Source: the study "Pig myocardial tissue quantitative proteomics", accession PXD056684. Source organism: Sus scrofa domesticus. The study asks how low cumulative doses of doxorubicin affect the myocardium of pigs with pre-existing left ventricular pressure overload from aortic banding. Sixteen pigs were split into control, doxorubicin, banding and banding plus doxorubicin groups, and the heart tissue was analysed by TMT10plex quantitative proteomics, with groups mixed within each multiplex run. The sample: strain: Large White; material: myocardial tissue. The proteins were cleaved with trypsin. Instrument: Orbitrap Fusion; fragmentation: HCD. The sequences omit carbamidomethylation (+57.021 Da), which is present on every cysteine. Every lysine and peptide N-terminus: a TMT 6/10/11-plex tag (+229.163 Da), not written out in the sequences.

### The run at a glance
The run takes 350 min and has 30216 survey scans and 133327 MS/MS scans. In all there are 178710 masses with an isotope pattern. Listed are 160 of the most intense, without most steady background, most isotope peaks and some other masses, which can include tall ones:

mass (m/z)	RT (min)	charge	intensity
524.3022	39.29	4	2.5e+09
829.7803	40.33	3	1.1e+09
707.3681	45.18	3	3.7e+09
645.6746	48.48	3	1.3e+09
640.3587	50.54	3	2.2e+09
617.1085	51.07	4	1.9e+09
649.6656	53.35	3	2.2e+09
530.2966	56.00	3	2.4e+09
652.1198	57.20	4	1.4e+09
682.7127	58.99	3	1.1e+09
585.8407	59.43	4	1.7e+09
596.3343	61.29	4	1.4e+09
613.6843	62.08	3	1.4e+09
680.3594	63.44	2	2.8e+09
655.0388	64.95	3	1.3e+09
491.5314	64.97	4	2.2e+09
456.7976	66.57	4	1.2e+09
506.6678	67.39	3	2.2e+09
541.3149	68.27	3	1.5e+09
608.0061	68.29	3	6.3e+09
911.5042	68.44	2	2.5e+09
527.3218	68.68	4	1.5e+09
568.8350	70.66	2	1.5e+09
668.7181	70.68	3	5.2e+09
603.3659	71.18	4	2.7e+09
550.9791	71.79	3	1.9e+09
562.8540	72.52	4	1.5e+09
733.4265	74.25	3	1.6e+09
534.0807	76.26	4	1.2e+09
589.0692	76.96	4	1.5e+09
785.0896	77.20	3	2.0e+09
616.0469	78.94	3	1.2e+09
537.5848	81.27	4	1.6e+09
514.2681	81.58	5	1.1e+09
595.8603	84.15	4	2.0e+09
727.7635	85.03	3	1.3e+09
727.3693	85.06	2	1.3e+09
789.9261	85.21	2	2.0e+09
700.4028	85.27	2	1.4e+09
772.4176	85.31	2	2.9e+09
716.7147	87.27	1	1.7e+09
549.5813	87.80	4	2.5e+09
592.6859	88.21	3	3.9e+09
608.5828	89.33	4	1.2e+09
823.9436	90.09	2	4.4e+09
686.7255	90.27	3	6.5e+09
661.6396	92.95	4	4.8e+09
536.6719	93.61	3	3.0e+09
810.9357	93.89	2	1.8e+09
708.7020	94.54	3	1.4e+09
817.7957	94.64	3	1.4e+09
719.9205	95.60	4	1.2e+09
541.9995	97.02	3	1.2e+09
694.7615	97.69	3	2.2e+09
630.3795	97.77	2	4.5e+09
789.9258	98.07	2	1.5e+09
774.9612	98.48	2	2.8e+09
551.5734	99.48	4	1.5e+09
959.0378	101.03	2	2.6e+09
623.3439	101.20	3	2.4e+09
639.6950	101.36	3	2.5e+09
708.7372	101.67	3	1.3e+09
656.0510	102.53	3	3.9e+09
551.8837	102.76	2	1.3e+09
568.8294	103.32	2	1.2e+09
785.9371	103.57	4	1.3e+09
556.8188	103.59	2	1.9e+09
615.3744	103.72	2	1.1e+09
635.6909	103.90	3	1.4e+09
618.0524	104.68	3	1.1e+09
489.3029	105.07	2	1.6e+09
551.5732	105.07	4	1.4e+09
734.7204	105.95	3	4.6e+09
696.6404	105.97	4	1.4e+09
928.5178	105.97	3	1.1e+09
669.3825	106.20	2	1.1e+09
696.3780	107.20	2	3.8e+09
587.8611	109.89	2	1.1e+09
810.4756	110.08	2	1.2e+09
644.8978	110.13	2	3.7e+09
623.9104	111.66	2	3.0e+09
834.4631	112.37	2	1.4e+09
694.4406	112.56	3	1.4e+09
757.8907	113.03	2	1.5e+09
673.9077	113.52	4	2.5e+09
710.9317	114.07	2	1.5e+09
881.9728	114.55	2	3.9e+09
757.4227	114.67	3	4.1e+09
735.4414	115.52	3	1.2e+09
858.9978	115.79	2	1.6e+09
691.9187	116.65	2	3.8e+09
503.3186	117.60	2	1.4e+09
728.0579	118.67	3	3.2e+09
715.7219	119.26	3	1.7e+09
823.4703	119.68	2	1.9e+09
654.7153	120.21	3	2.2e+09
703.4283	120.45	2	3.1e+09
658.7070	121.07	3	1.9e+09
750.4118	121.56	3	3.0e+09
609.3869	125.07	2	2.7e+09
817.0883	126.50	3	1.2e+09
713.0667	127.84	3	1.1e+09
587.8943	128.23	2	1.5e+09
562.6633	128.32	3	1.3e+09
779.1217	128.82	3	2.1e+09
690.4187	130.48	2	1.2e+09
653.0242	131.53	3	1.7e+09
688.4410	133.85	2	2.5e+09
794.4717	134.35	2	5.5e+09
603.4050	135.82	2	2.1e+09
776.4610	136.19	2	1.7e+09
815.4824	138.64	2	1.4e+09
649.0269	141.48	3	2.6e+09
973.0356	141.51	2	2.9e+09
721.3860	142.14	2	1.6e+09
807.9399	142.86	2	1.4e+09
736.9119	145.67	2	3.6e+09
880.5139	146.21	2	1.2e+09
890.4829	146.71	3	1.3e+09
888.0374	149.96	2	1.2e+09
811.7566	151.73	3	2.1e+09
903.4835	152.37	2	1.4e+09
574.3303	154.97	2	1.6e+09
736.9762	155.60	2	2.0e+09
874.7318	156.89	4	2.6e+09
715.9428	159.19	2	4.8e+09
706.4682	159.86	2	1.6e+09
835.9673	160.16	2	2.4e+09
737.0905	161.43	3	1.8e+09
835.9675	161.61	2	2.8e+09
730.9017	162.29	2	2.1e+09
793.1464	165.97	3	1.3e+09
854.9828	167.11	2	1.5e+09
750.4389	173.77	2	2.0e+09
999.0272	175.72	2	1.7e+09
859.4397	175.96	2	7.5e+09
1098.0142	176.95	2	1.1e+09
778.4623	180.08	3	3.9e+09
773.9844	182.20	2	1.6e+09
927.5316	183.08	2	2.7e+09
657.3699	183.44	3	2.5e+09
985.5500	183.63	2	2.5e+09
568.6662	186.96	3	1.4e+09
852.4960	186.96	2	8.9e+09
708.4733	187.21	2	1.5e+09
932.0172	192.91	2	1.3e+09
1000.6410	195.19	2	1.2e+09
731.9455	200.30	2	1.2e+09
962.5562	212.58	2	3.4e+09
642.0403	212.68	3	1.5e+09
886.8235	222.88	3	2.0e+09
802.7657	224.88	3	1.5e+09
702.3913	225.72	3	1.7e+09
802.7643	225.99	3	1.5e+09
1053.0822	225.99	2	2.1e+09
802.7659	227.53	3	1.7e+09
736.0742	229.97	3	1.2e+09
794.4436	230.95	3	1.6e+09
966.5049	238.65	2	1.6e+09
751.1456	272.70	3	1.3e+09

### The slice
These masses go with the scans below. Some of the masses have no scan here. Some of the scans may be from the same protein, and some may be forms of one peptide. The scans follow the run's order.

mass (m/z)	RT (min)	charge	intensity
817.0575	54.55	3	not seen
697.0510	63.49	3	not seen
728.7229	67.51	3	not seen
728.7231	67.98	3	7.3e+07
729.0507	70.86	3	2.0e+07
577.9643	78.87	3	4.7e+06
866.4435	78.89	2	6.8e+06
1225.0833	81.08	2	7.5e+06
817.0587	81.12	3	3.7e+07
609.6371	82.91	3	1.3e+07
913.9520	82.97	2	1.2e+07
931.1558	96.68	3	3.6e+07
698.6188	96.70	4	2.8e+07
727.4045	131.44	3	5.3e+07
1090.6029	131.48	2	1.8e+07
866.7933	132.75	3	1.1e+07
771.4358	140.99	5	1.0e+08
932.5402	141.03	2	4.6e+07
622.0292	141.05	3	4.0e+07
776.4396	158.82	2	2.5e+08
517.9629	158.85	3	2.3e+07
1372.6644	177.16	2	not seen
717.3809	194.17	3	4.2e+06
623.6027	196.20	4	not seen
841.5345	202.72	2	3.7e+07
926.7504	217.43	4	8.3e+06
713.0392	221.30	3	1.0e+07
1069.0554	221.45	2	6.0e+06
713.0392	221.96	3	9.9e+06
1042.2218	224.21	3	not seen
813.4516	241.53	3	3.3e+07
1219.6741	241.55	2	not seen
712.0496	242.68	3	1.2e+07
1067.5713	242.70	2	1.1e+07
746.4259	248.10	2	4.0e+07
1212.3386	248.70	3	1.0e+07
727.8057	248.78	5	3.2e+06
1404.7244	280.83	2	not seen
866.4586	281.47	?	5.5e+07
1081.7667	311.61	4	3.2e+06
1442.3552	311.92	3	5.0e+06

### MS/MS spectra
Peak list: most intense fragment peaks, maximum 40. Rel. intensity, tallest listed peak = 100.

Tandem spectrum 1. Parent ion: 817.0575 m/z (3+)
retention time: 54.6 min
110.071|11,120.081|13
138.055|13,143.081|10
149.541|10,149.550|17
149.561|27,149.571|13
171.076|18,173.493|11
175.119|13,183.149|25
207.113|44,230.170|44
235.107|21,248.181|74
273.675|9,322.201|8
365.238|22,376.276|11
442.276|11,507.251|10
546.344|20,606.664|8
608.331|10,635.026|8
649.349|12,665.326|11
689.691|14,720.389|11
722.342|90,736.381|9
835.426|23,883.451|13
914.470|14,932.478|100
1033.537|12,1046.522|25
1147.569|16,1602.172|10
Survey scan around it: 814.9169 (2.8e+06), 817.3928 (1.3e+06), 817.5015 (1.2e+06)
Peptide: SFAGQYSCTATNPIGSASSSAR
P(correct): 90%
From: Titin (A0A480SN35)
Peaks accounted for: 175.12 -> y1; 507.25 -> y5; 665.33 -> y7; 722.34 -> y8; 835.43 -> y9; 932.48 -> y10; 1046.52 -> y11; 1147.57 -> y12; 720.39 -> b5; 883.45 -> b6; 914.47 -> y10-H2O; 120.08 -> imm. F; 230.17 -> cleaved tag

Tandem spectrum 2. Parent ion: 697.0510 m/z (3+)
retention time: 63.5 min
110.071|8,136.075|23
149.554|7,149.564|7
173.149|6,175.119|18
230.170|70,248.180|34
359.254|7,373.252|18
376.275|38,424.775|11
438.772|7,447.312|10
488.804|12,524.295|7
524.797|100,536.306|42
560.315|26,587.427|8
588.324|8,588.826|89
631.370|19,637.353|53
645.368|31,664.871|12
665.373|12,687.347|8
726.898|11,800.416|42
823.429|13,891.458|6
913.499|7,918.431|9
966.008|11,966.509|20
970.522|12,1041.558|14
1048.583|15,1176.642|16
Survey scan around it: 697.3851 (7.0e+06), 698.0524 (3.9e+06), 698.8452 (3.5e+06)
Peptide: KASMGDAGLYTCK
P(correct): 99%
From: Titin (A0A480SN35)
Peaks accounted for: 376.28 -> y1; 536.31 -> y2; 637.35 -> y3; 800.42 -> y4; 913.50 -> y5; 970.52 -> y6; 1041.56 -> y7; 587.43 -> b1; 373.25 -> b3^2; 438.77 -> b4^2; 1048.58 -> b6; 524.80 -> b6^2; 560.32 -> b7^2; 1176.64 -> b8; 588.83 -> b8^2; 645.37 -> b9^2; 726.90 -> b10^2; 136.08 -> imm. Y; 230.17 -> cleaved tag

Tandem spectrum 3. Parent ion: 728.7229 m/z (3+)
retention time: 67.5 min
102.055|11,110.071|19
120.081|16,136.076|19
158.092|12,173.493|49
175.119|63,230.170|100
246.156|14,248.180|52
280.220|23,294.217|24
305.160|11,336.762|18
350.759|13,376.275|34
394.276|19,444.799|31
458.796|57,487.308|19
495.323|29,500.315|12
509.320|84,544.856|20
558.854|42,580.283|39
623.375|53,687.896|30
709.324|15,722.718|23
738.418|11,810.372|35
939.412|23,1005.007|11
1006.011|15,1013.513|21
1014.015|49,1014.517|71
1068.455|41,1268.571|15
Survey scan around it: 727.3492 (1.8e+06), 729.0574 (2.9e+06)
Peptide: KLSETVEETEGNSFR
P(correct): 99%
From: Titin (A0A480SN35)
Peaks accounted for: 175.12 -> y1; 580.28 -> y5; 709.32 -> y6; 810.37 -> y7; 939.41 -> y8; 1068.46 -> y9; 1268.57 -> y11; 294.22 -> b1^2; 350.76 -> b2^2; 394.28 -> b3^2; 458.80 -> b4^2; 509.32 -> b5^2; 558.85 -> b6^2; 623.38 -> b7^2; 687.90 -> b8^2; 738.42 -> b9^2; 158.09 -> y1-NH3; 305.16 -> y2-NH3; 500.32 -> b5-H2O^2; 722.72 -> parent-H2O^3; 102.06 -> imm. E; 120.08 -> imm. F; 230.17 -> cleaved tag

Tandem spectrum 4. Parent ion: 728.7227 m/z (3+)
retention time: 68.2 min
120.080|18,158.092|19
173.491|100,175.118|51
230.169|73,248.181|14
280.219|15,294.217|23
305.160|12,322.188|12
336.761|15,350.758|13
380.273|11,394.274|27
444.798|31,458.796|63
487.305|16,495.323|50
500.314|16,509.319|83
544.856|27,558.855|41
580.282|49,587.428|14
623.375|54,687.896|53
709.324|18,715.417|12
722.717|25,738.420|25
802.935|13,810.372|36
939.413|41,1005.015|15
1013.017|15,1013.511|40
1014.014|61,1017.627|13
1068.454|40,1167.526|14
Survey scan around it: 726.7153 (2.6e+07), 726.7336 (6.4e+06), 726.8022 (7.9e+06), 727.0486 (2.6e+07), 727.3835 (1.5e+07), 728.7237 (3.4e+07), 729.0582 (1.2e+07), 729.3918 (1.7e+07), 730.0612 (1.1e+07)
Same precursor as scan 3. Recurring here: that scan's b8^2, b9^2, y1, y5, y6, y7, y8 and y9.
Peptide: KLSETVEETEGNSFR
P(correct): 99%
From: Titin (A0A480SN35)
Peaks accounted for: 175.12 -> y1; 322.19 -> y2; 580.28 -> y5; 709.32 -> y6; 810.37 -> y7; 939.41 -> y8; 1068.45 -> y9; 1167.53 -> y10; 587.43 -> b1; 294.22 -> b1^2; 350.76 -> b2^2; 394.27 -> b3^2; 458.80 -> b4^2; 1017.63 -> b5; 509.32 -> b5^2; 558.86 -> b6^2; 623.38 -> b7^2; 687.90 -> b8^2; 738.42 -> b9^2; 802.94 -> b10^2; 158.09 -> y1-NH3; 305.16 -> y2-NH3; 500.31 -> b5-H2O^2; 722.72 -> parent-H2O^3; 120.08 -> imm. F; 230.17 -> cleaved tag

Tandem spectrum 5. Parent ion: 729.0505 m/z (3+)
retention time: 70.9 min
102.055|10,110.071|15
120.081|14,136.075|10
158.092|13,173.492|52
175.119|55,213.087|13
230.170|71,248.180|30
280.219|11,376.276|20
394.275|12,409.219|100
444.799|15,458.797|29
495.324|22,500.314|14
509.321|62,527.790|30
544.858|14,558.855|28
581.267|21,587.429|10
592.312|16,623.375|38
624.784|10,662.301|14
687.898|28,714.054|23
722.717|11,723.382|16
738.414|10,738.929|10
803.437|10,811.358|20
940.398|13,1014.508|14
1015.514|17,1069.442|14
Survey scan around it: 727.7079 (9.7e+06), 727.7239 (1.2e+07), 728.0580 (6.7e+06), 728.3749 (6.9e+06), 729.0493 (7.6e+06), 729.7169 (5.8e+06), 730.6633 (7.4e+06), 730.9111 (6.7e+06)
Compared with scan 3, this peptide measures about 0.98 Da heavier. The peaks in common include that scan's b3^2, b4^2, b5^2, b6^2, b7^2, b8^2, b9^2 and y1. Moved by the same mass: scan 3's y5 to 581.27, y7 to 811.36, y8 to 940.40, y9 to 1069.44.
Peptide: KLSETVEETEGN[Deamidated]SFR
P(correct): 99%
From: Titin (A0A480SN35)
Peaks accounted for: 175.12 -> y1; 409.22 -> y3; 581.27 -> y5; 811.36 -> y7; 940.40 -> y8; 1069.44 -> y9; 587.43 -> b1; 394.28 -> b3^2; 458.80 -> b4^2; 509.32 -> b5^2; 558.86 -> b6^2; 623.38 -> b7^2; 687.90 -> b8^2; 738.41 -> b9^2; 158.09 -> y1-NH3; 500.31 -> b5-H2O^2; 723.38 -> parent-NH3^3; 102.06 -> imm. E; 120.08 -> imm. F; 230.17 -> cleaved tag

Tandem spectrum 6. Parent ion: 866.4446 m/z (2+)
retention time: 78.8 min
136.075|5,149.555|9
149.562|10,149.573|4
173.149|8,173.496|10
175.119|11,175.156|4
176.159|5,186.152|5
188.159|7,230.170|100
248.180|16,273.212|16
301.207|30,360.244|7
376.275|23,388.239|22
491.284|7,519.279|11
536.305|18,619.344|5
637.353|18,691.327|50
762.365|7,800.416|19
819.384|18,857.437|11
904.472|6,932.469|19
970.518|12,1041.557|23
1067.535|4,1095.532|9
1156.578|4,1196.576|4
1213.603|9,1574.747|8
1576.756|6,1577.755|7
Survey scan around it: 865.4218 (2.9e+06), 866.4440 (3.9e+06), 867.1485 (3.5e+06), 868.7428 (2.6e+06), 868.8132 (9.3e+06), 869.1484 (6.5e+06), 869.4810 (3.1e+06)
Relative to scan 2, this peptide measures about 357.26 Da lighter. Recurring here: that scan's y1, y2, y3, y4, y6 and y7. Shifted by that mass: that scan's b6 to 691.33 (b5 here), b8 to 819.38 (b7 here).
Peptide: ASMGDAGLYTCK
P(correct): 99%
From: Titin (A0A480SN35)
Peaks accounted for: 376.28 -> y1; 536.31 -> y2; 637.35 -> y3; 800.42 -> y4; 970.52 -> y6; 1041.56 -> y7; 1156.58 -> y8; 1213.60 -> y9; 301.21 -> b1; 388.24 -> b2; 519.28 -> b3; 691.33 -> b5; 762.37 -> b6; 819.38 -> b7; 932.47 -> b8; 1095.53 -> b9; 1196.58 -> b10; 619.34 -> y3-H2O; 273.21 -> a1; 360.24 -> a2; 491.28 -> a3; 904.47 -> a8; 1067.54 -> a9; 857.44 -> parent-H2O^2; 136.08 -> imm. Y; 230.17 -> cleaved tag

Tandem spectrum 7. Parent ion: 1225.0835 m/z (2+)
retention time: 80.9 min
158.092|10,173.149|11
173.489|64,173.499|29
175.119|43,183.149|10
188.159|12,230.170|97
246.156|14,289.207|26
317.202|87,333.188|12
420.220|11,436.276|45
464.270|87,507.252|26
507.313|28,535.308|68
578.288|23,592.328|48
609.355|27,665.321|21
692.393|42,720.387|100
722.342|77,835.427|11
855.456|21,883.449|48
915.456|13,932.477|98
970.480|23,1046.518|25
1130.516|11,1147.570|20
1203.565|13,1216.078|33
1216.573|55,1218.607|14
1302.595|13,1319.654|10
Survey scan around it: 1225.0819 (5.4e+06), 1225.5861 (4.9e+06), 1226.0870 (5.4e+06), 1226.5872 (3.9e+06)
The same neutral mass as scan 1, at another charge, but 26 min later. Recurring here: scan 1's y1, y5, y7, y8, y9, y10, y11 and y12.
Peptide: SFAGQYSCTATNPIGSASSSAR
P(correct): 99%
From: Titin (A0A480SN35)
Peaks accounted for: 175.12 -> y1; 246.16 -> y2; 333.19 -> y3; 420.22 -> y4; 507.25 -> y5; 578.29 -> y6; 665.32 -> y7; 722.34 -> y8; 835.43 -> y9; 932.48 -> y10; 1046.52 -> y11; 1147.57 -> y12; 1218.61 -> y13; 1319.65 -> y14; 317.20 -> b1; 464.27 -> b2; 535.31 -> b3; 592.33 -> b4; 720.39 -> b5; 883.45 -> b6; 970.48 -> b7; 1130.52 -> b8; 1302.60 -> b10; 158.09 -> y1-NH3; 915.46 -> y10-NH3; 289.21 -> a1; 436.28 -> a2; 507.31 -> a3; 692.39 -> a5; 855.46 -> a6; 1216.08 -> parent-H2O^2; 1216.57 -> parent-NH3^2; 230.17 -> cleaved tag

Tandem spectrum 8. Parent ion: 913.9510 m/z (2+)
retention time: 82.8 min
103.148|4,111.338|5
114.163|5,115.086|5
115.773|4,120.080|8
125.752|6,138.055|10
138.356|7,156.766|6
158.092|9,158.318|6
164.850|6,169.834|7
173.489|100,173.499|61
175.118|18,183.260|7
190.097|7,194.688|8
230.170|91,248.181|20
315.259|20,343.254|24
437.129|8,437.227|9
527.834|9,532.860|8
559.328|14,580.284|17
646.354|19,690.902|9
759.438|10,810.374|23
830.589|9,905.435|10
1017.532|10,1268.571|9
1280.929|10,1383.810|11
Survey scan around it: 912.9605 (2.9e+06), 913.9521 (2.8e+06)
Against scan 4, the neutral mass is about 357.26 Da lighter. The peaks in common include that scan's y1, y5 and y7.
Peptide: LSETVEETEGNSFR
P(correct): 90%
From: Titin (A0A480SN35)
Peaks accounted for: 175.12 -> y1; 580.28 -> y5; 810.37 -> y7; 1268.57 -> y11; 343.25 -> b1; 559.33 -> b3; 759.44 -> b5; 1017.53 -> b7; 158.09 -> y1-NH3; 315.26 -> a1; 905.44 -> parent-NH3^2; 120.08 -> imm. F; 230.17 -> cleaved tag

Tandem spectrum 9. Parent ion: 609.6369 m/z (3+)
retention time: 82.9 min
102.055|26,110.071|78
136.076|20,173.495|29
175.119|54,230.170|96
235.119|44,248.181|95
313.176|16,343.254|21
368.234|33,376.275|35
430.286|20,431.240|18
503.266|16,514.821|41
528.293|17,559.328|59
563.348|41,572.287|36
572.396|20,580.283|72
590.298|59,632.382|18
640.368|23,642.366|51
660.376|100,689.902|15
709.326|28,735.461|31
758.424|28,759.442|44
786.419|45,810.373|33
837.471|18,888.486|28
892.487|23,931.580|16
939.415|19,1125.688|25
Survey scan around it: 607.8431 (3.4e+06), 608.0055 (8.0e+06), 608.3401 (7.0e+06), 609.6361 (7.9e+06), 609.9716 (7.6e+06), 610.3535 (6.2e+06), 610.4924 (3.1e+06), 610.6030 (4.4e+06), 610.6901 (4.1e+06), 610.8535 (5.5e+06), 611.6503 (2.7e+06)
The same neutral mass as scan 8, at another charge and at about the same time. Shared peaks include scan 8's b1, b3, b5, y1, y5 and y7.
Peptide: LSETVEETEGNSFR
P(correct): 99%
From: Titin (A0A480SN35)
Peaks accounted for: 175.12 -> y1; 580.28 -> y5; 709.33 -> y6; 810.37 -> y7; 939.42 -> y8; 343.25 -> b1; 430.29 -> b2; 559.33 -> b3; 660.38 -> b4; 759.44 -> b5; 888.49 -> b6; 642.37 -> b4-H2O; 632.38 -> a4; 102.06 -> imm. E; 230.17 -> cleaved tag
Probable second peptide in the scan: DASSPVPPPHVPPPVPPLRPR (4+, m/z 610.35): 503.27 -> b3; 590.30 -> b4; 735.46 -> y6; 786.42 -> b6; 931.58 -> y8; 1125.69 -> y10

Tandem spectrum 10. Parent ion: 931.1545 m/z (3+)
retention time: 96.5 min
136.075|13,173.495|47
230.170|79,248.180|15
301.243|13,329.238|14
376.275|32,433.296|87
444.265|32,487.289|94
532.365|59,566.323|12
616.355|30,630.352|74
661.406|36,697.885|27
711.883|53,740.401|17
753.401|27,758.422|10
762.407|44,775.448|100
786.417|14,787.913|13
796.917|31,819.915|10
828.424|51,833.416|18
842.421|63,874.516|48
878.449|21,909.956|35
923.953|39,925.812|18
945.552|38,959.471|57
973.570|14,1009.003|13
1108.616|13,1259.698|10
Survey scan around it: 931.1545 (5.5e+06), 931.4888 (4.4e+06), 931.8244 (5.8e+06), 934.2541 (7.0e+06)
Peptide: VDKGDTGQYTCYAVNEVGK
P(correct): 99%
From: Titin (A0A480SN35)
Peaks accounted for: 376.28 -> y1; 433.30 -> y2; 532.37 -> y3; 661.41 -> y4; 775.45 -> y5; 874.52 -> y6; 945.55 -> y7; 1108.62 -> y8; 329.24 -> b1; 444.27 -> b2; 973.57 -> b5; 487.29 -> b5^2; 566.32 -> b7^2; 1259.70 -> b8; 630.35 -> b8^2; 711.88 -> b9^2; 762.41 -> b10^2; 842.42 -> b11^2; 923.95 -> b12^2; 959.47 -> b13^2; 1009.00 -> b14^2; 758.42 -> y5-NH3; 753.40 -> b10-H2O^2; 833.42 -> b11-H2O^2; 301.24 -> a1; 136.08 -> imm. Y; 230.17 -> cleaved tag

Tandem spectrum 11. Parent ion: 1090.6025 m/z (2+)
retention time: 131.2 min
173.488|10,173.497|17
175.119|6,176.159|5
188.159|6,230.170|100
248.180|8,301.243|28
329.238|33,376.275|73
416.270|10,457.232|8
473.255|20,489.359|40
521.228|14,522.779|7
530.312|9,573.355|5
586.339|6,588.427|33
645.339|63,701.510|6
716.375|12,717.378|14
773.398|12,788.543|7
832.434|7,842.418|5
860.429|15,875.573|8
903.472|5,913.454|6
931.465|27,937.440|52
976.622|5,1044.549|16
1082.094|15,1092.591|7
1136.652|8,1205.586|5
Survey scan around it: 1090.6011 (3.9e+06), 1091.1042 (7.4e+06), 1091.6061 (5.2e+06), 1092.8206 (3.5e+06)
Peptide: VSNDAGSALCTSSIVIK
P(correct): 99%
From: Titin (A0A480SN35)
Peaks accounted for: 376.28 -> y1; 489.36 -> y2; 588.43 -> y3; 701.51 -> y4; 788.54 -> y5; 875.57 -> y6; 976.62 -> y7; 1136.65 -> y8; 329.24 -> b1; 416.27 -> b2; 530.31 -> b3; 645.34 -> b4; 716.38 -> b5; 773.40 -> b6; 860.43 -> b7; 931.47 -> b8; 1044.55 -> b9; 842.42 -> b7-H2O; 913.45 -> b8-H2O; 301.24 -> a1; 832.43 -> a7; 903.47 -> a8; 1082.09 -> parent-NH3^2; 230.17 -> cleaved tag

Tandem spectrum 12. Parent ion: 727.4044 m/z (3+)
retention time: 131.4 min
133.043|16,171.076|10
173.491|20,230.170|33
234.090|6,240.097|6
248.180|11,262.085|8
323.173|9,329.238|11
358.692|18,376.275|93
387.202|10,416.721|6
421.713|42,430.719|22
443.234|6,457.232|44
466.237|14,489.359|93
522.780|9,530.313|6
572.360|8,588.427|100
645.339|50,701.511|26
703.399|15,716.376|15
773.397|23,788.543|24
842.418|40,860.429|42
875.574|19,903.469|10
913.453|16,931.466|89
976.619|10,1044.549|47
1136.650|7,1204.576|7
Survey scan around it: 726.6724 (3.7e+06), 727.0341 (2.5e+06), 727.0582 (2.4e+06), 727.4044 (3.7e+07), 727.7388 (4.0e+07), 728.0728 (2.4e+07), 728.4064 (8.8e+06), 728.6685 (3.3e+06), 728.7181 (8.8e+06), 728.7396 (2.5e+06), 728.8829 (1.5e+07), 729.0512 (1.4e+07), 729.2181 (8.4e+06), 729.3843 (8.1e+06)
The same neutral mass as scan 11, at another charge and at about the same time. Recurring here: that scan's y1, y2, y3, y4, y5, y6, y7 and y8.
Peptide: VSNDAGSALCTSSIVIK
P(correct): 99%
From: Titin (A0A480SN35)
Peaks accounted for: 376.28 -> y1; 489.36 -> y2; 588.43 -> y3; 701.51 -> y4; 788.54 -> y5; 875.57 -> y6; 976.62 -> y7; 1136.65 -> y8; 329.24 -> b1; 530.31 -> b3; 645.34 -> b4; 716.38 -> b5; 773.40 -> b6; 860.43 -> b7; 931.47 -> b8; 1044.55 -> b9; 1204.58 -> b10; 842.42 -> b7-H2O; 913.45 -> b8-H2O; 903.47 -> a8; 234.09 -> int CT-CO; 262.09 -> int CT; 133.04 -> imm. C(cam); 230.17 -> cleaved tag

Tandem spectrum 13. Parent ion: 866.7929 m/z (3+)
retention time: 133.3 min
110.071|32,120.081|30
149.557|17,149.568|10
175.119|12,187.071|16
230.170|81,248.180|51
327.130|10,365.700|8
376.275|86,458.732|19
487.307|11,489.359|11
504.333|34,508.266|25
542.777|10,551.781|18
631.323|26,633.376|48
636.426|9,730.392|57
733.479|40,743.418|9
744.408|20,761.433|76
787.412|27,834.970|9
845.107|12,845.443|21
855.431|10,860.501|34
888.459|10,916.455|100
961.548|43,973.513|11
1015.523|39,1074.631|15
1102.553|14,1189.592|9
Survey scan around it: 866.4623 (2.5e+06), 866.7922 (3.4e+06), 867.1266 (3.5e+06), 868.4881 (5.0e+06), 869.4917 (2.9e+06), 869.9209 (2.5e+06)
Peptide: AENSVGEVSSSTFLTVQEQK
P(correct): 99%
From: Titin (A0A480SN35)
Peaks accounted for: 376.28 -> y1; 504.33 -> y2; 633.38 -> y3; 761.43 -> y4; 860.50 -> y5; 961.55 -> y6; 1074.63 -> y7; 631.32 -> b4; 730.39 -> b5; 787.41 -> b6; 916.46 -> b7; 1015.52 -> b8; 1102.55 -> b9; 1189.59 -> b10; 487.31 -> y2-NH3; 743.42 -> y4-H2O; 744.41 -> y4-NH3; 888.46 -> a7; 187.07 -> int GE; 120.08 -> imm. F; 230.17 -> cleaved tag

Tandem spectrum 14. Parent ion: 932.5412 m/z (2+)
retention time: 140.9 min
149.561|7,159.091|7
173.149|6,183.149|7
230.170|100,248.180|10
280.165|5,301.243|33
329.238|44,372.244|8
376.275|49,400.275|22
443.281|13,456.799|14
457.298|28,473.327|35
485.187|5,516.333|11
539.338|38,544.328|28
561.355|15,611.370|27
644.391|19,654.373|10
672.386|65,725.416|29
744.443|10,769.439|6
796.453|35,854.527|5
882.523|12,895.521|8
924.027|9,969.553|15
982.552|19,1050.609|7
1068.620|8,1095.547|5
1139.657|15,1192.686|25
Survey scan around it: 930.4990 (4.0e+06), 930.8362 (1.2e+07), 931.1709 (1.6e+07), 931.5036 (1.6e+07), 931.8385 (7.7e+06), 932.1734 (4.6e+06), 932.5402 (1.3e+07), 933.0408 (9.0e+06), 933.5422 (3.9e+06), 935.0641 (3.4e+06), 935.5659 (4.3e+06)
Peptide: VAGSQPISVAWYK
P(correct): 99%
From: Titin (A0A480SN35)
Peaks accounted for: 376.28 -> y1; 539.34 -> y2; 725.42 -> y3; 796.45 -> y4; 895.52 -> y5; 982.55 -> y6; 1192.69 -> y8; 329.24 -> b1; 400.28 -> b2; 457.30 -> b3; 544.33 -> b4; 672.39 -> b5; 769.44 -> b6; 882.52 -> b7; 969.55 -> b8; 1068.62 -> b9; 1139.66 -> b10; 654.37 -> b5-H2O; 1050.61 -> b9-H2O; 301.24 -> a1; 516.33 -> a4; 644.39 -> a5; 854.53 -> a7; 924.03 -> parent-NH3^2; 159.09 -> imm. W; 230.17 -> cleaved tag
Probable second peptide in the scan: AAAPAPEEELDECEQALAAEPK (3+, m/z 933.14): 372.24 -> b2; 443.28 -> b3; 473.33 -> y2; 611.37 -> b5; 744.44 -> y5; 1095.55 -> b9

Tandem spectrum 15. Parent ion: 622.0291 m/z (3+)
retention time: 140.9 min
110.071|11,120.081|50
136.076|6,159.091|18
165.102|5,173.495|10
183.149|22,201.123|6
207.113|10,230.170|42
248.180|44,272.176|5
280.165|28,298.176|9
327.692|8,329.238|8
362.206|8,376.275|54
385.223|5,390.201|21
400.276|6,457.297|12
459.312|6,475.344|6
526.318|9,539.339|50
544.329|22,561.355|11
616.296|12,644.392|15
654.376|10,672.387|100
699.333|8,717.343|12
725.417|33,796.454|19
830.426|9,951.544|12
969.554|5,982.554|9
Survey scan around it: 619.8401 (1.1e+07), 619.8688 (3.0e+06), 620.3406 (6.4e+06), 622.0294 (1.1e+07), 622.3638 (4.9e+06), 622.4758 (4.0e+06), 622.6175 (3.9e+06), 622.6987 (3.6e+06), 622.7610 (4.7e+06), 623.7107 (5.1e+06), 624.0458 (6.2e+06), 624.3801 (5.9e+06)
Same neutral mass as scan 14, in a different charge state and at about the same time. Recurring here: that scan's b4, b5, b8, y1, y2, y3, y4 and y6.
Peptide: VAGSQPISVAWYK
P(correct): 99%
From: Titin (A0A480SN35)
Peaks accounted for: 376.28 -> y1; 539.34 -> y2; 725.42 -> y3; 796.45 -> y4; 982.55 -> y6; 329.24 -> b1; 400.28 -> b2; 457.30 -> b3; 544.33 -> b4; 672.39 -> b5; 969.55 -> b8; 526.32 -> b4-H2O; 654.38 -> b5-H2O; 951.54 -> b8-H2O; 644.39 -> a5; 201.12 -> int IS; 280.17 -> int PIS-H2O; 298.18 -> int PIS; 136.08 -> imm. Y; 159.09 -> imm. W; 230.17 -> cleaved tag

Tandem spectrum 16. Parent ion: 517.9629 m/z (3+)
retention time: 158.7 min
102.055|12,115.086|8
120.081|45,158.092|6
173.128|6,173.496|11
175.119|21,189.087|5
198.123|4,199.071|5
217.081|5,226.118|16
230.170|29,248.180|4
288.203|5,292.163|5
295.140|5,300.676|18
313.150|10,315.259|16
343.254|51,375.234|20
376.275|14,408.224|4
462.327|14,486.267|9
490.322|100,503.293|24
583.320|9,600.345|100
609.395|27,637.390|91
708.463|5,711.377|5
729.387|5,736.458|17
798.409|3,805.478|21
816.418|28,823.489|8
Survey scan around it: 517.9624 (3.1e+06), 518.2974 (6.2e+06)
Peptide: LFFVSEPQSIR
P(correct): 99%
From: Titin (A0A480SN35)
Peaks accounted for: 175.12 -> y1; 288.20 -> y2; 375.23 -> y3; 503.29 -> y4; 600.35 -> y5; 300.68 -> y5^2; 729.39 -> y6; 816.42 -> y7; 343.25 -> b1; 490.32 -> b2; 637.39 -> b3; 736.46 -> b4; 823.49 -> b5; 158.09 -> y1-NH3; 486.27 -> y4-NH3; 583.32 -> y5-NH3; 292.16 -> y5-NH3^2; 711.38 -> y6-H2O; 798.41 -> y7-H2O; 805.48 -> b5-H2O; 315.26 -> a1; 462.33 -> a2; 609.40 -> a3; 708.46 -> a4; 189.09 -> int SE-CO; 198.12 -> int PQ-CO; 199.07 -> int SE-H2O; 217.08 -> int SE; 226.12 -> int PQ; 295.14 -> int PQS-H2O; 313.15 -> int PQS; 102.06 -> imm. E; 120.08 -> imm. F; 230.17 -> cleaved tag

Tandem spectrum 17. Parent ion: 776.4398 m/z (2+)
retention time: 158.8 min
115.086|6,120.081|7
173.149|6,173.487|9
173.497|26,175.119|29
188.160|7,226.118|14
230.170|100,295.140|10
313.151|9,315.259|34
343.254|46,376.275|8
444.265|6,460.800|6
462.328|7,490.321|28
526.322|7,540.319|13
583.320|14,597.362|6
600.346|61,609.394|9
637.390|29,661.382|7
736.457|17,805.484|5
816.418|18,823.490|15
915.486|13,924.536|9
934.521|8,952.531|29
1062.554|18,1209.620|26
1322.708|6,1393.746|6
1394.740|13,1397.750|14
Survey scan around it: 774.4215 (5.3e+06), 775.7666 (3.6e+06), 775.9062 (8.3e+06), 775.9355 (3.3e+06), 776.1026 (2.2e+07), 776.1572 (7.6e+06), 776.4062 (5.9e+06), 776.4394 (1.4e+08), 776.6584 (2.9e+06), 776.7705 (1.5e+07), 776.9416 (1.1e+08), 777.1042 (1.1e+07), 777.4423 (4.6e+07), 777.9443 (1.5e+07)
Same neutral mass as scan 16, in a different charge state and at about the same time. The peaks in common include scan 16's b1, b2, b3, b4, b5, y1, y5 and y7.
Peptide: LFFVSEPQSIR
P(correct): 99%
From: Titin (A0A480SN35)
Peaks accounted for: 175.12 -> y1; 600.35 -> y5; 816.42 -> y7; 915.49 -> y8; 1062.55 -> y9; 1209.62 -> y10; 343.25 -> b1; 490.32 -> b2; 637.39 -> b3; 736.46 -> b4; 823.49 -> b5; 952.53 -> b6; 583.32 -> y5-NH3; 805.48 -> b5-H2O; 934.52 -> b6-H2O; 315.26 -> a1; 462.33 -> a2; 609.39 -> a3; 924.54 -> a6; 226.12 -> int PQ; 295.14 -> int PQS-H2O; 313.15 -> int PQS; 120.08 -> imm. F; 230.17 -> cleaved tag

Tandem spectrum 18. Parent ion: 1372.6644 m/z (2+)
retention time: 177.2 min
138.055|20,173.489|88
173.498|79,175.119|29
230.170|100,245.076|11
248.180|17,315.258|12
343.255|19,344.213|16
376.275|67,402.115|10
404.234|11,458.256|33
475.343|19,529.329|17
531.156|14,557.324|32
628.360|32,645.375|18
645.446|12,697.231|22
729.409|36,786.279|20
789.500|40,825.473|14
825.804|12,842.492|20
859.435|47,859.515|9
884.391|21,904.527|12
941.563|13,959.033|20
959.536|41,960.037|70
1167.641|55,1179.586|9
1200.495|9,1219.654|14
Peptide: NNVATLVFNQVDSNDSGEYICR
P(correct): 90%
From: Titin (A0A480SN35)
Peaks accounted for: 175.12 -> y1; 884.39 -> y7; 1200.50 -> y10; 344.21 -> b1; 458.26 -> b2; 557.32 -> b3; 628.36 -> b4; 729.41 -> b5; 842.49 -> b6; 941.56 -> b7; 825.47 -> b6-NH3; 529.33 -> a3; 230.17 -> cleaved tag

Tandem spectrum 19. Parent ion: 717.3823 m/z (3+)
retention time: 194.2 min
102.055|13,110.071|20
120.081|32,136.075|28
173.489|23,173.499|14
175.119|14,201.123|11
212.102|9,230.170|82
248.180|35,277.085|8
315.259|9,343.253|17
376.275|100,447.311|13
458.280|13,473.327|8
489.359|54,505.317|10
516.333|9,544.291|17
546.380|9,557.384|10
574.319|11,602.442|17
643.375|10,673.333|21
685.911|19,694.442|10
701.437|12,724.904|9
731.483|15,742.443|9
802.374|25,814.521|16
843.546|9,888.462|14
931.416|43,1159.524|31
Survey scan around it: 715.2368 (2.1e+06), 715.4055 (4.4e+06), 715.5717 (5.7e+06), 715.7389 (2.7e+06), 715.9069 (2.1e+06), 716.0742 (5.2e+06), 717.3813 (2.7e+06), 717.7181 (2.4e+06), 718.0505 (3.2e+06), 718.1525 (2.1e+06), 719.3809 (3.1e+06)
Peptide: GAGEEEEIDIM[Oxidation]ELLK
P(correct): 99%
From: Titin (A0A480SN35)
Peaks accounted for: 376.28 -> y1; 489.36 -> y2; 602.44 -> y3; 731.48 -> y4; 544.29 -> b4; 673.33 -> b5; 802.37 -> b6; 931.42 -> b7; 1159.52 -> b9; 814.52 -> y5-CH4SO; 277.09 -> int M[Oxidation]E; 102.06 -> imm. E; 230.17 -> cleaved tag

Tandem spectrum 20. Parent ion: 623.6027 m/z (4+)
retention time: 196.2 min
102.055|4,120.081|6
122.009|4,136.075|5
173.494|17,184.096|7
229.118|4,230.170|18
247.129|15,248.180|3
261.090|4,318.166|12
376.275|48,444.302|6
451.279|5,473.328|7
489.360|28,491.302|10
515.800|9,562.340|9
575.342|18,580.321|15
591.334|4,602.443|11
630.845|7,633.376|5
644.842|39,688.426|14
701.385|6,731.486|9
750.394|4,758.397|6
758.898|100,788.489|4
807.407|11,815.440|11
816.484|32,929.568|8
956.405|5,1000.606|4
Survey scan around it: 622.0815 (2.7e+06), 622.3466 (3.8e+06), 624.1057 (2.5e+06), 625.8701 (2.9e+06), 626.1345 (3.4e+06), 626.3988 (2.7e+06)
Against scan 19, the neutral mass is about 341.26 Da heavier. Shared peaks include that scan's y1, y2, y3 and y4.
Peptide: KGAGEEEEIDIMELLK
P(correct): 99%
From: Titin (A0A480SN35)
Peaks accounted for: 376.28 -> y1; 489.36 -> y2; 602.44 -> y3; 731.49 -> y4; 451.28 -> b5^2; 515.80 -> b6^2; 580.32 -> b7^2; 644.84 -> b8^2; 701.39 -> b9^2; 758.90 -> b10^2; 815.44 -> b11^2; 229.12 -> int ID; 261.09 -> int ME; 102.06 -> imm. E; 230.17 -> cleaved tag

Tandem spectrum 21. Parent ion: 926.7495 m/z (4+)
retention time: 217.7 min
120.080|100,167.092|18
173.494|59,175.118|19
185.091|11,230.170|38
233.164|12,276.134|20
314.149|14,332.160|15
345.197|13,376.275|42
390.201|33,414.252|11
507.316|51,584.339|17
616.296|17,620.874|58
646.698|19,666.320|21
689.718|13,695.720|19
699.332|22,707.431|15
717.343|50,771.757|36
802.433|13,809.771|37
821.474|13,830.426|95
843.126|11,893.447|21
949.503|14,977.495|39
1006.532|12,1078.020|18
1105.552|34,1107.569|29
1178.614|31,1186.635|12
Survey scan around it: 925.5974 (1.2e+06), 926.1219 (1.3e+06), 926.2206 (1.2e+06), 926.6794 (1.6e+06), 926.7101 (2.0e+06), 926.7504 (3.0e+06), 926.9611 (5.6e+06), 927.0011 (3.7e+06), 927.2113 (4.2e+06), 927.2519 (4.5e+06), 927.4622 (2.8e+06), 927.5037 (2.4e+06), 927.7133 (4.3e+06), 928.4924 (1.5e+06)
Peptide: DGRPLKDGPNIQTSFLDNVATLNIFQTDR
P(correct): 90%
From: Titin (A0A480SN35)
Peaks accounted for: 175.12 -> y1; 666.32 -> y5; 893.45 -> y7; 1006.53 -> y8; 1107.57 -> y9; 1178.61 -> y10; 345.20 -> b1; 620.87 -> b7^2; 414.25 -> b7^3; 646.70 -> b14^3; 695.72 -> b15^3; 771.76 -> b17^3; 809.77 -> b18^3; 276.13 -> int FQ; 120.08 -> imm. F; 230.17 -> cleaved tag

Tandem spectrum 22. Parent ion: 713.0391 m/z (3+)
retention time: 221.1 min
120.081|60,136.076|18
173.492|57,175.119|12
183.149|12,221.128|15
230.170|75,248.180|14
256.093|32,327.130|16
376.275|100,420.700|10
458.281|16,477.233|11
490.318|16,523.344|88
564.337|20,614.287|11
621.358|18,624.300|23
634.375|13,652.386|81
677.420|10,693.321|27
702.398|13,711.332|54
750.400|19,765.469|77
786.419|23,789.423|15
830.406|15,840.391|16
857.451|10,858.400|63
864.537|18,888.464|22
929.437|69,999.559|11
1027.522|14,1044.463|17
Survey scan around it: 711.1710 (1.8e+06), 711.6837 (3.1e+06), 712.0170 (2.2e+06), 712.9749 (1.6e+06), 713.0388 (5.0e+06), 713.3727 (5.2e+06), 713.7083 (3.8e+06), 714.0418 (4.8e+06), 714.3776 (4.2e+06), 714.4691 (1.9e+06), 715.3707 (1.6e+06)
Peptide: CSFSFAN[Deamidated]GTAVLEFK
P(correct): 98%
From: Titin (A0A480SN35)
Peaks accounted for: 376.28 -> y1; 523.34 -> y2; 652.39 -> y3; 765.47 -> y4; 864.54 -> y5; 477.23 -> b2; 624.30 -> b3; 711.33 -> b4; 858.40 -> b5; 929.44 -> b6; 1044.46 -> b7; 634.38 -> y3-H2O; 693.32 -> b4-H2O; 840.39 -> b5-H2O; 830.41 -> a5; 120.08 -> imm. F; 230.17 -> cleaved tag

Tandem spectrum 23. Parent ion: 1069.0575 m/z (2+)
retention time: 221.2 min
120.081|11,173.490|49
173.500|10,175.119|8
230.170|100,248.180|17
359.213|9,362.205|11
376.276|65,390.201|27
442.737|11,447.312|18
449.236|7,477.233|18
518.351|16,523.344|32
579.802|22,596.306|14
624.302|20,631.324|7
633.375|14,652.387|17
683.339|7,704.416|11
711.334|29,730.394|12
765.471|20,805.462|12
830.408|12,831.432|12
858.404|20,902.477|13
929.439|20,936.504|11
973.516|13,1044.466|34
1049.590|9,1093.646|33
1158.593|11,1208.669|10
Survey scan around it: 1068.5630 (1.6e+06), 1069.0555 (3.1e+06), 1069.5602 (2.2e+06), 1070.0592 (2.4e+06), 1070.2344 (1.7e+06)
The same neutral mass as scan 22, at another charge and at about the same time. The peaks in common include scan 22's b4, b5, b6, b7, y1, y2, y3 and y4.
Peptide: CSFSFAN[Deamidated]GTAVLEFK
P(correct): 99%
From: Titin (A0A480SN35)
Peaks accounted for: 376.28 -> y1; 523.34 -> y2; 652.39 -> y3; 765.47 -> y4; 1093.65 -> y8; 1208.67 -> y9; 390.20 -> b1; 477.23 -> b2; 624.30 -> b3; 711.33 -> b4; 858.40 -> b5; 929.44 -> b6; 1044.47 -> b7; 362.21 -> a1; 449.24 -> a2; 596.31 -> a3; 683.34 -> a4; 830.41 -> a5; 120.08 -> imm. F; 230.17 -> cleaved tag

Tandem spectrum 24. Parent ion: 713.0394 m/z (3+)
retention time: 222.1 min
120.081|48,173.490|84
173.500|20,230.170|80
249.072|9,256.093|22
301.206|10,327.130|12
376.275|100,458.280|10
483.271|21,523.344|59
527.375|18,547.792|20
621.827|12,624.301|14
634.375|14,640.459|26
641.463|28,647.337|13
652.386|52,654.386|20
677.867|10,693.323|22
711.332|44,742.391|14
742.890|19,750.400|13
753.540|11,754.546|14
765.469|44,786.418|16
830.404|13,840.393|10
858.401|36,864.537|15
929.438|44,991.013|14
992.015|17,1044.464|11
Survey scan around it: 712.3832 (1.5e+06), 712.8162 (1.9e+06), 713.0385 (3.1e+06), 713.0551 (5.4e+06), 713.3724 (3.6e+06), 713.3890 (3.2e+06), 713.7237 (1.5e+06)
The same precursor as scan 22. The peaks in common include scan 22's b5, b6, b7, y1, y2, y3, y4 and y5.
Peptide: CSFSFAN[Deamidated]GTAVLEFK
P(correct): 98%
From: Titin (A0A480SN35)
Peaks accounted for: 376.28 -> y1; 523.34 -> y2; 652.39 -> y3; 765.47 -> y4; 864.54 -> y5; 624.30 -> b3; 711.33 -> b4; 858.40 -> b5; 929.44 -> b6; 1044.46 -> b7; 634.38 -> y3-H2O; 693.32 -> b4-H2O; 840.39 -> b5-H2O; 830.40 -> a5; 120.08 -> imm. F; 230.17 -> cleaved tag

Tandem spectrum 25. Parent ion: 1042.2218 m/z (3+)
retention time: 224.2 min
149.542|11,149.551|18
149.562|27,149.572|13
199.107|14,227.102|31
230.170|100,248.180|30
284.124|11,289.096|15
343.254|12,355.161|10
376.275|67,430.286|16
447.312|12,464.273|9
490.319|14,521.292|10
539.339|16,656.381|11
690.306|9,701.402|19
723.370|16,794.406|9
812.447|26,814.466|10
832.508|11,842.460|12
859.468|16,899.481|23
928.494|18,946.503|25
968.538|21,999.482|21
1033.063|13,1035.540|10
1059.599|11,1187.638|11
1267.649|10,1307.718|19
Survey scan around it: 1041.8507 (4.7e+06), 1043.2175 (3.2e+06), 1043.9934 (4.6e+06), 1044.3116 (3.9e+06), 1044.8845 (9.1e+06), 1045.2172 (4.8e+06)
Peptide: VTVGDSASLQCQLAGTPEIGVSWYK
P(correct): 90%
From: Titin (A0A480SN35)
Peaks accounted for: 376.28 -> y1; 539.34 -> y2; 812.45 -> y4; 968.54 -> y6; 1307.72 -> y9; 430.29 -> b2; 701.40 -> b5; 859.47 -> b7; 946.50 -> b8; 1187.64 -> b10; 928.49 -> b8-H2O; 230.17 -> cleaved tag

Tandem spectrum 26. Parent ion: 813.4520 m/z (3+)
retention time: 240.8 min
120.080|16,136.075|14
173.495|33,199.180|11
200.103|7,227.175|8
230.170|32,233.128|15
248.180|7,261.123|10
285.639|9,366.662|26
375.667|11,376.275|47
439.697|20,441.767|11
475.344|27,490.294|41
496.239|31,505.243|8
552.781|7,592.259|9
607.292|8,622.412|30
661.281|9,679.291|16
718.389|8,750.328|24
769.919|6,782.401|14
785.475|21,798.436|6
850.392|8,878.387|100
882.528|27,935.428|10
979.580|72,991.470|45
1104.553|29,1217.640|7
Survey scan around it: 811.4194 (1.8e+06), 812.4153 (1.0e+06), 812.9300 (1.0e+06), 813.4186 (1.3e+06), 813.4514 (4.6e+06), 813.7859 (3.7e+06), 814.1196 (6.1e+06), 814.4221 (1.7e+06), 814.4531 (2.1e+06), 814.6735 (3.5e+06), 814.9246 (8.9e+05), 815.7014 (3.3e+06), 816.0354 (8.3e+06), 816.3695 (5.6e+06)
Peptide: DSCSAQILILEPPYFVK
P(correct): 99%
From: Titin (A0A480SN35)
Peaks accounted for: 376.28 -> y1; 475.34 -> y2; 622.41 -> y3; 785.48 -> y4; 882.53 -> y5; 441.77 -> y5^2; 979.58 -> y6; 490.29 -> y6^2; 592.26 -> b3; 679.29 -> b4; 750.33 -> b5; 878.39 -> b6; 991.47 -> b7; 1104.55 -> b8; 1217.64 -> b9; 661.28 -> b4-H2O; 850.39 -> a6; 199.18 -> int IL-CO; 200.10 -> int AQ; 227.18 -> int IL; 233.13 -> int PY-CO; 261.12 -> int PY; 505.24 -> int PPYF; 120.08 -> imm. F; 136.08 -> imm. Y; 230.17 -> cleaved tag

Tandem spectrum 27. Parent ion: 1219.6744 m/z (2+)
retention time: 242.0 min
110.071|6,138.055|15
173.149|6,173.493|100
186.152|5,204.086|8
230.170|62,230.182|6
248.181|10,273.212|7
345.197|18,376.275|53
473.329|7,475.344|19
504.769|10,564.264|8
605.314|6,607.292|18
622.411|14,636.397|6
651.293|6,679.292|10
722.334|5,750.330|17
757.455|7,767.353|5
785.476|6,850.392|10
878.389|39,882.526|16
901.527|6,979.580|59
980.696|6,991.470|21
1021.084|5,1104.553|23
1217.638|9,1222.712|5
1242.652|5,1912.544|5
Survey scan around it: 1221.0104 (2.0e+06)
The same neutral mass as scan 26, at another charge. Recurring here: scan 26's b8, b9, y1, y2, y3, y4, y5 and y6.
Peptide: DSCSAQILILEPPYFVK
P(correct): 99%
From: Titin (A0A480SN35)
Peaks accounted for: 376.28 -> y1; 475.34 -> y2; 622.41 -> y3; 785.48 -> y4; 882.53 -> y5; 979.58 -> y6; 345.20 -> b1; 679.29 -> b4; 750.33 -> b5; 878.39 -> b6; 991.47 -> b7; 1104.55 -> b8; 1217.64 -> b9; 564.26 -> a3; 651.29 -> a4; 722.33 -> a5; 850.39 -> a6; 230.17 -> cleaved tag

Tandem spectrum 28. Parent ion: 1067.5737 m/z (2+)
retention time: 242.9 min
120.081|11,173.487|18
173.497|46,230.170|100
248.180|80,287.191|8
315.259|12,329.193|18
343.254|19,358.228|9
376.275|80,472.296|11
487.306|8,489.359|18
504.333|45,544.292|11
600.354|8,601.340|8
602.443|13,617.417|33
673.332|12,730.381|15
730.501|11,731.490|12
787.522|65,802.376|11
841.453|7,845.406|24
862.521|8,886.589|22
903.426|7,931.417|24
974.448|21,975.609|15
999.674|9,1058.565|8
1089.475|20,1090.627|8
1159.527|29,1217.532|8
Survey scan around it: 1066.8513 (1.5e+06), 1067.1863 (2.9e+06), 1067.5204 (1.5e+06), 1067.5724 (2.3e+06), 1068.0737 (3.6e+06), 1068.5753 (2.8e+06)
Relative to scan 19, the neutral mass is about 15.99 Da lighter. Recurring here: that scan's b5, b6, b7, b9, y1, y2, y3 and y4.
Peptide: GAGEEEEIDIMELLK
P(correct): 99%
From: Titin (A0A480SN35)
Peaks accounted for: 376.28 -> y1; 489.36 -> y2; 602.44 -> y3; 731.49 -> y4; 862.52 -> y5; 975.61 -> y6; 1090.63 -> y7; 287.19 -> b1; 358.23 -> b2; 544.29 -> b4; 673.33 -> b5; 802.38 -> b6; 931.42 -> b7; 1159.53 -> b9; 903.43 -> a7; 1058.57 -> parent-H2O^2; 230.17 -> cleaved tag
Probable second peptide in the scan: LEEEDEDQEDGESGCTFLVGLIQK (3+, m/z 1066.85): 472.30 -> b2; 504.33 -> y2; 601.34 -> b3; 617.42 -> y3; 730.38 -> b4; 730.50 -> y4; 787.52 -> y5; 845.41 -> b5; 886.59 -> y6; 974.45 -> b6; 999.67 -> y7; 1089.48 -> b7; 1217.53 -> b8

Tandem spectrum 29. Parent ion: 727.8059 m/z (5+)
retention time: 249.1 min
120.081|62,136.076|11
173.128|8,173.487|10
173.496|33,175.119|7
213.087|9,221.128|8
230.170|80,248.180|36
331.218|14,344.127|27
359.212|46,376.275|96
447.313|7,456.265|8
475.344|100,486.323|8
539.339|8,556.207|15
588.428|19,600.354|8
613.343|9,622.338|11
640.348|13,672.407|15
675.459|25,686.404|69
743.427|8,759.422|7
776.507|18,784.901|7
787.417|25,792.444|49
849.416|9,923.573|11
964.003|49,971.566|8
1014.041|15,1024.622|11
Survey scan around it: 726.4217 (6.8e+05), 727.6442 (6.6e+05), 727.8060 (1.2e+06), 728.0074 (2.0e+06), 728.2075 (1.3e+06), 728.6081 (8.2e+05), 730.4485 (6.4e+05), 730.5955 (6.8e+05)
Peptide: EPPSFVQKPDPMDVLTGTNVTFTSIVK
P(correct): 99%
From: Titin (A0A480SN35)
Peaks accounted for: 376.28 -> y1; 475.34 -> y2; 588.43 -> y3; 675.46 -> y4; 776.51 -> y5; 923.57 -> y6; 1024.62 -> y7; 359.21 -> b1; 456.27 -> b2; 640.35 -> b4; 787.42 -> b5; 686.40 -> b8^2; 792.44 -> b10^2; 964.00 -> b13^2; 622.34 -> b4-H2O; 331.22 -> a1; 759.42 -> a5; 213.09 -> int PD; 344.13 -> int DPM; 486.32 -> int QK; 556.21 -> int PDPMD; 120.08 -> imm. F; 230.17 -> cleaved tag

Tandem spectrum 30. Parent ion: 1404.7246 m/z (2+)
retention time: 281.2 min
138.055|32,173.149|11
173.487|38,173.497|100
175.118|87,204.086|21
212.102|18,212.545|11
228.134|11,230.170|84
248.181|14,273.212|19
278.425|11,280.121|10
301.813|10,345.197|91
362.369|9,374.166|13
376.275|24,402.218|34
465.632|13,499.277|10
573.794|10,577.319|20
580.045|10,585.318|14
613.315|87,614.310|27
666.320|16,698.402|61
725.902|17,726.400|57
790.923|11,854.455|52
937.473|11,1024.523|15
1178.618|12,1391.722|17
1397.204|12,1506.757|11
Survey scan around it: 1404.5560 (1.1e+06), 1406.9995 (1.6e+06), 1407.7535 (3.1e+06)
Relative to scan 21, this peptide measures about 895.53 Da lighter. Shared peaks include that scan's b1, y1, y5 and y10.
Peptide: DGPNIQTSFLDNVATLNIFQTDR
P(correct): 99%
From: Titin (A0A480SN35)
Peaks accounted for: 175.12 -> y1; 666.32 -> y5; 1178.62 -> y10; 1391.72 -> y12; 1506.76 -> y13; 345.20 -> b1; 402.22 -> b2; 499.28 -> b3; 613.32 -> b4; 726.40 -> b5; 854.46 -> b6; 374.17 -> y3-NH3; 1024.52 -> b8-H2O; 585.32 -> a4; 698.40 -> a5; 212.10 -> int PN; 228.13 -> int NI; 230.17 -> cleaved tag

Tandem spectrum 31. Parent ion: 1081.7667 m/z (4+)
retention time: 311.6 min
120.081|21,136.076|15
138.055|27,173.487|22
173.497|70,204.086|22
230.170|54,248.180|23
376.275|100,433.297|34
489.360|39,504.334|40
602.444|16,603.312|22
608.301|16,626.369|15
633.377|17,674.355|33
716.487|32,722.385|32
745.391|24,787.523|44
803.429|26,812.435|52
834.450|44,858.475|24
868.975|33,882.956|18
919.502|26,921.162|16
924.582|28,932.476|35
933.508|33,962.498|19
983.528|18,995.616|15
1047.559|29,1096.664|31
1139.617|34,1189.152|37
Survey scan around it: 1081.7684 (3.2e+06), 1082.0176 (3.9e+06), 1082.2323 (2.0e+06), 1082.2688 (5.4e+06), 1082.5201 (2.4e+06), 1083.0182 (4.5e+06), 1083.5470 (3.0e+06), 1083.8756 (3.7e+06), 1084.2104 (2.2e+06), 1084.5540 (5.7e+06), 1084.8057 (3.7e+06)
Peptide: CNVSLEDSVAELELFDVDTSQSGEYTCIVSNEAGK
P(correct): 90%
From: Titin (A0A480SN35)
Peaks accounted for: 376.28 -> y1; 433.30 -> y2; 504.33 -> y3; 633.38 -> y4; 834.45 -> y6; 603.31 -> b3; 803.43 -> b5; 932.48 -> b6; 120.08 -> imm. F; 136.08 -> imm. Y; 230.17 -> cleaved tag

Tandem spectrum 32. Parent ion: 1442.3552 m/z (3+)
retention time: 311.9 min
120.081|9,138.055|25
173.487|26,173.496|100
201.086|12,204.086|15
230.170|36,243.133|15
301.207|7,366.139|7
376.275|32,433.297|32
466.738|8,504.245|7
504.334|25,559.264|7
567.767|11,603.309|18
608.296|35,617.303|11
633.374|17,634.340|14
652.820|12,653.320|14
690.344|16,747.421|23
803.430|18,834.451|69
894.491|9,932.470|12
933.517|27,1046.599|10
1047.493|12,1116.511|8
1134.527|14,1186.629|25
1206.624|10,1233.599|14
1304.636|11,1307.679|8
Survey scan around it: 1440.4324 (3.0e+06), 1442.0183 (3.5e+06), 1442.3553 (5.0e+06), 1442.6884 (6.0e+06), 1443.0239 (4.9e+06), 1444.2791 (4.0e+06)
Peptide: CNVSLEDSVAELELFDVDTSQSGEYTCIVSNEAGK with an M+1 precursor
P(correct): 98%
From: Titin (A0A480SN35)
Peaks accounted for: 376.28 -> y1; 433.30 -> y2; 504.33 -> y3; 633.37 -> y4; 747.42 -> y5; 834.45 -> y6; 933.52 -> y7; 1046.60 -> y8; 1206.62 -> y9; 1307.68 -> y10; 504.25 -> b2; 603.31 -> b3; 690.34 -> b4; 803.43 -> b5; 932.47 -> b6; 1047.49 -> b7; 1134.53 -> b8; 1233.60 -> b9; 1304.64 -> b10; 1116.51 -> b8-H2O; 201.09 -> int AE; 243.13 -> int LE; 120.08 -> imm. F; 230.17 -> cleaved tag

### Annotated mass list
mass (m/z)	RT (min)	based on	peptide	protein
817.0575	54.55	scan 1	SFAGQYSCTATNPIGSASSSAR	Titin (A0A480SN35)
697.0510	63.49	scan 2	KASMGDAGLYTCK	Titin (A0A480SN35)
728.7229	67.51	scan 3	KLSETVEETEGNSFR	Titin (A0A480SN35)
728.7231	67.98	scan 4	KLSETVEETEGNSFR	Titin (A0A480SN35)
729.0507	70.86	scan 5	KLSETVEETEGN[Deamidated]SFR	Titin (A0A480SN35)
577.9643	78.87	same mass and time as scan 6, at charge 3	ASMGDAGLYTCK	Titin (A0A480SN35)
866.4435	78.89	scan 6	ASMGDAGLYTCK	Titin (A0A480SN35)
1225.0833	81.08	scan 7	SFAGQYSCTATNPIGSASSSAR	Titin (A0A480SN35)
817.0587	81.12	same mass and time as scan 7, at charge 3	SFAGQYSCTATNPIGSASSSAR	Titin (A0A480SN35)
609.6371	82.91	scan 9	LSETVEETEGNSFR	Titin (A0A480SN35)
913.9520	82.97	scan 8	LSETVEETEGNSFR	Titin (A0A480SN35)
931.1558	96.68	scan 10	VDKGDTGQYTCYAVNEVGK	Titin (A0A480SN35)
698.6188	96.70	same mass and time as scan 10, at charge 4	VDKGDTGQYTCYAVNEVGK	Titin (A0A480SN35)
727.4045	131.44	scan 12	VSNDAGSALCTSSIVIK	Titin (A0A480SN35)
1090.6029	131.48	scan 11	VSNDAGSALCTSSIVIK	Titin (A0A480SN35)
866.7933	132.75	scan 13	AENSVGEVSSSTFLTVQEQK	Titin (A0A480SN35)
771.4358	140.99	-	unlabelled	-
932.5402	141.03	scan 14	VAGSQPISVAWYK	Titin (A0A480SN35)
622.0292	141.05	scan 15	VAGSQPISVAWYK	Titin (A0A480SN35)
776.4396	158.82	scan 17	LFFVSEPQSIR	Titin (A0A480SN35)
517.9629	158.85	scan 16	LFFVSEPQSIR	Titin (A0A480SN35)
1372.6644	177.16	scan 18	NNVATLVFNQVDSNDSGEYICR	Titin (A0A480SN35)
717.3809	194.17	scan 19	GAGEEEEIDIM[Oxidation]ELLK	Titin (A0A480SN35)
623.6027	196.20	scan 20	KGAGEEEEIDIMELLK	Titin (A0A480SN35)
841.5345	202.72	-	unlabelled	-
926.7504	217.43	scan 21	DGRPLKDGPNIQTSFLDNVATLNIFQTDR	Titin (A0A480SN35)
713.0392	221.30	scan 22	CSFSFAN[Deamidated]GTAVLEFK	Titin (A0A480SN35)
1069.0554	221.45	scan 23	CSFSFAN[Deamidated]GTAVLEFK	Titin (A0A480SN35)
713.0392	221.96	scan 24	CSFSFAN[Deamidated]GTAVLEFK	Titin (A0A480SN35)
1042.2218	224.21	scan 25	VTVGDSASLQCQLAGTPEIGVSWYK	Titin (A0A480SN35)
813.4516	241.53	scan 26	DSCSAQILILEPPYFVK	Titin (A0A480SN35)
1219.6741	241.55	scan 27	DSCSAQILILEPPYFVK	Titin (A0A480SN35)
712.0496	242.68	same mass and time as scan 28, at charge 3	GAGEEEEIDIMELLK	Titin (A0A480SN35)
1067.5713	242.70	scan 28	GAGEEEEIDIMELLK	Titin (A0A480SN35)
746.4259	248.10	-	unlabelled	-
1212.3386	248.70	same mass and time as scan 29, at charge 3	EPPSFVQKPDPMDVLTGTNVTFTSIVK	Titin (A0A480SN35)
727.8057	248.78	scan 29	EPPSFVQKPDPMDVLTGTNVTFTSIVK	Titin (A0A480SN35)
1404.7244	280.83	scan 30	DGPNIQTSFLDNVATLNIFQTDR	Titin (A0A480SN35)
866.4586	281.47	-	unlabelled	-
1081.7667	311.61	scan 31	CNVSLEDSVAELELFDVDTSQSGEYTCIVSNEAGK	Titin (A0A480SN35)
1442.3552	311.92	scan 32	CNVSLEDSVAELELFDVDTSQSGEYTCIVSNEAGK with an M+1 precursor	Titin (A0A480SN35)

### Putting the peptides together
- Scans 1, 2, 3, 4, 5, 6, 7, 8, 9, 10, 11, 12, 13, 14, 15, 16, 17, 18, 19, 20, 21, 22, 23, 24, 25, 26, 27, 28, 29, 30, 31 and 32: 20 peptides of Titin (A0A480SN35). These scans cover residues 3240-3266, 3288-3322, 3416-3432, 3439-3463, 3480-3521, 3560-3610, 3682-3700, 3721-3735, 3740-3752, 3778-3807, 3859-3873, 3921-3931 and 4036-4051 of its 28113 residues.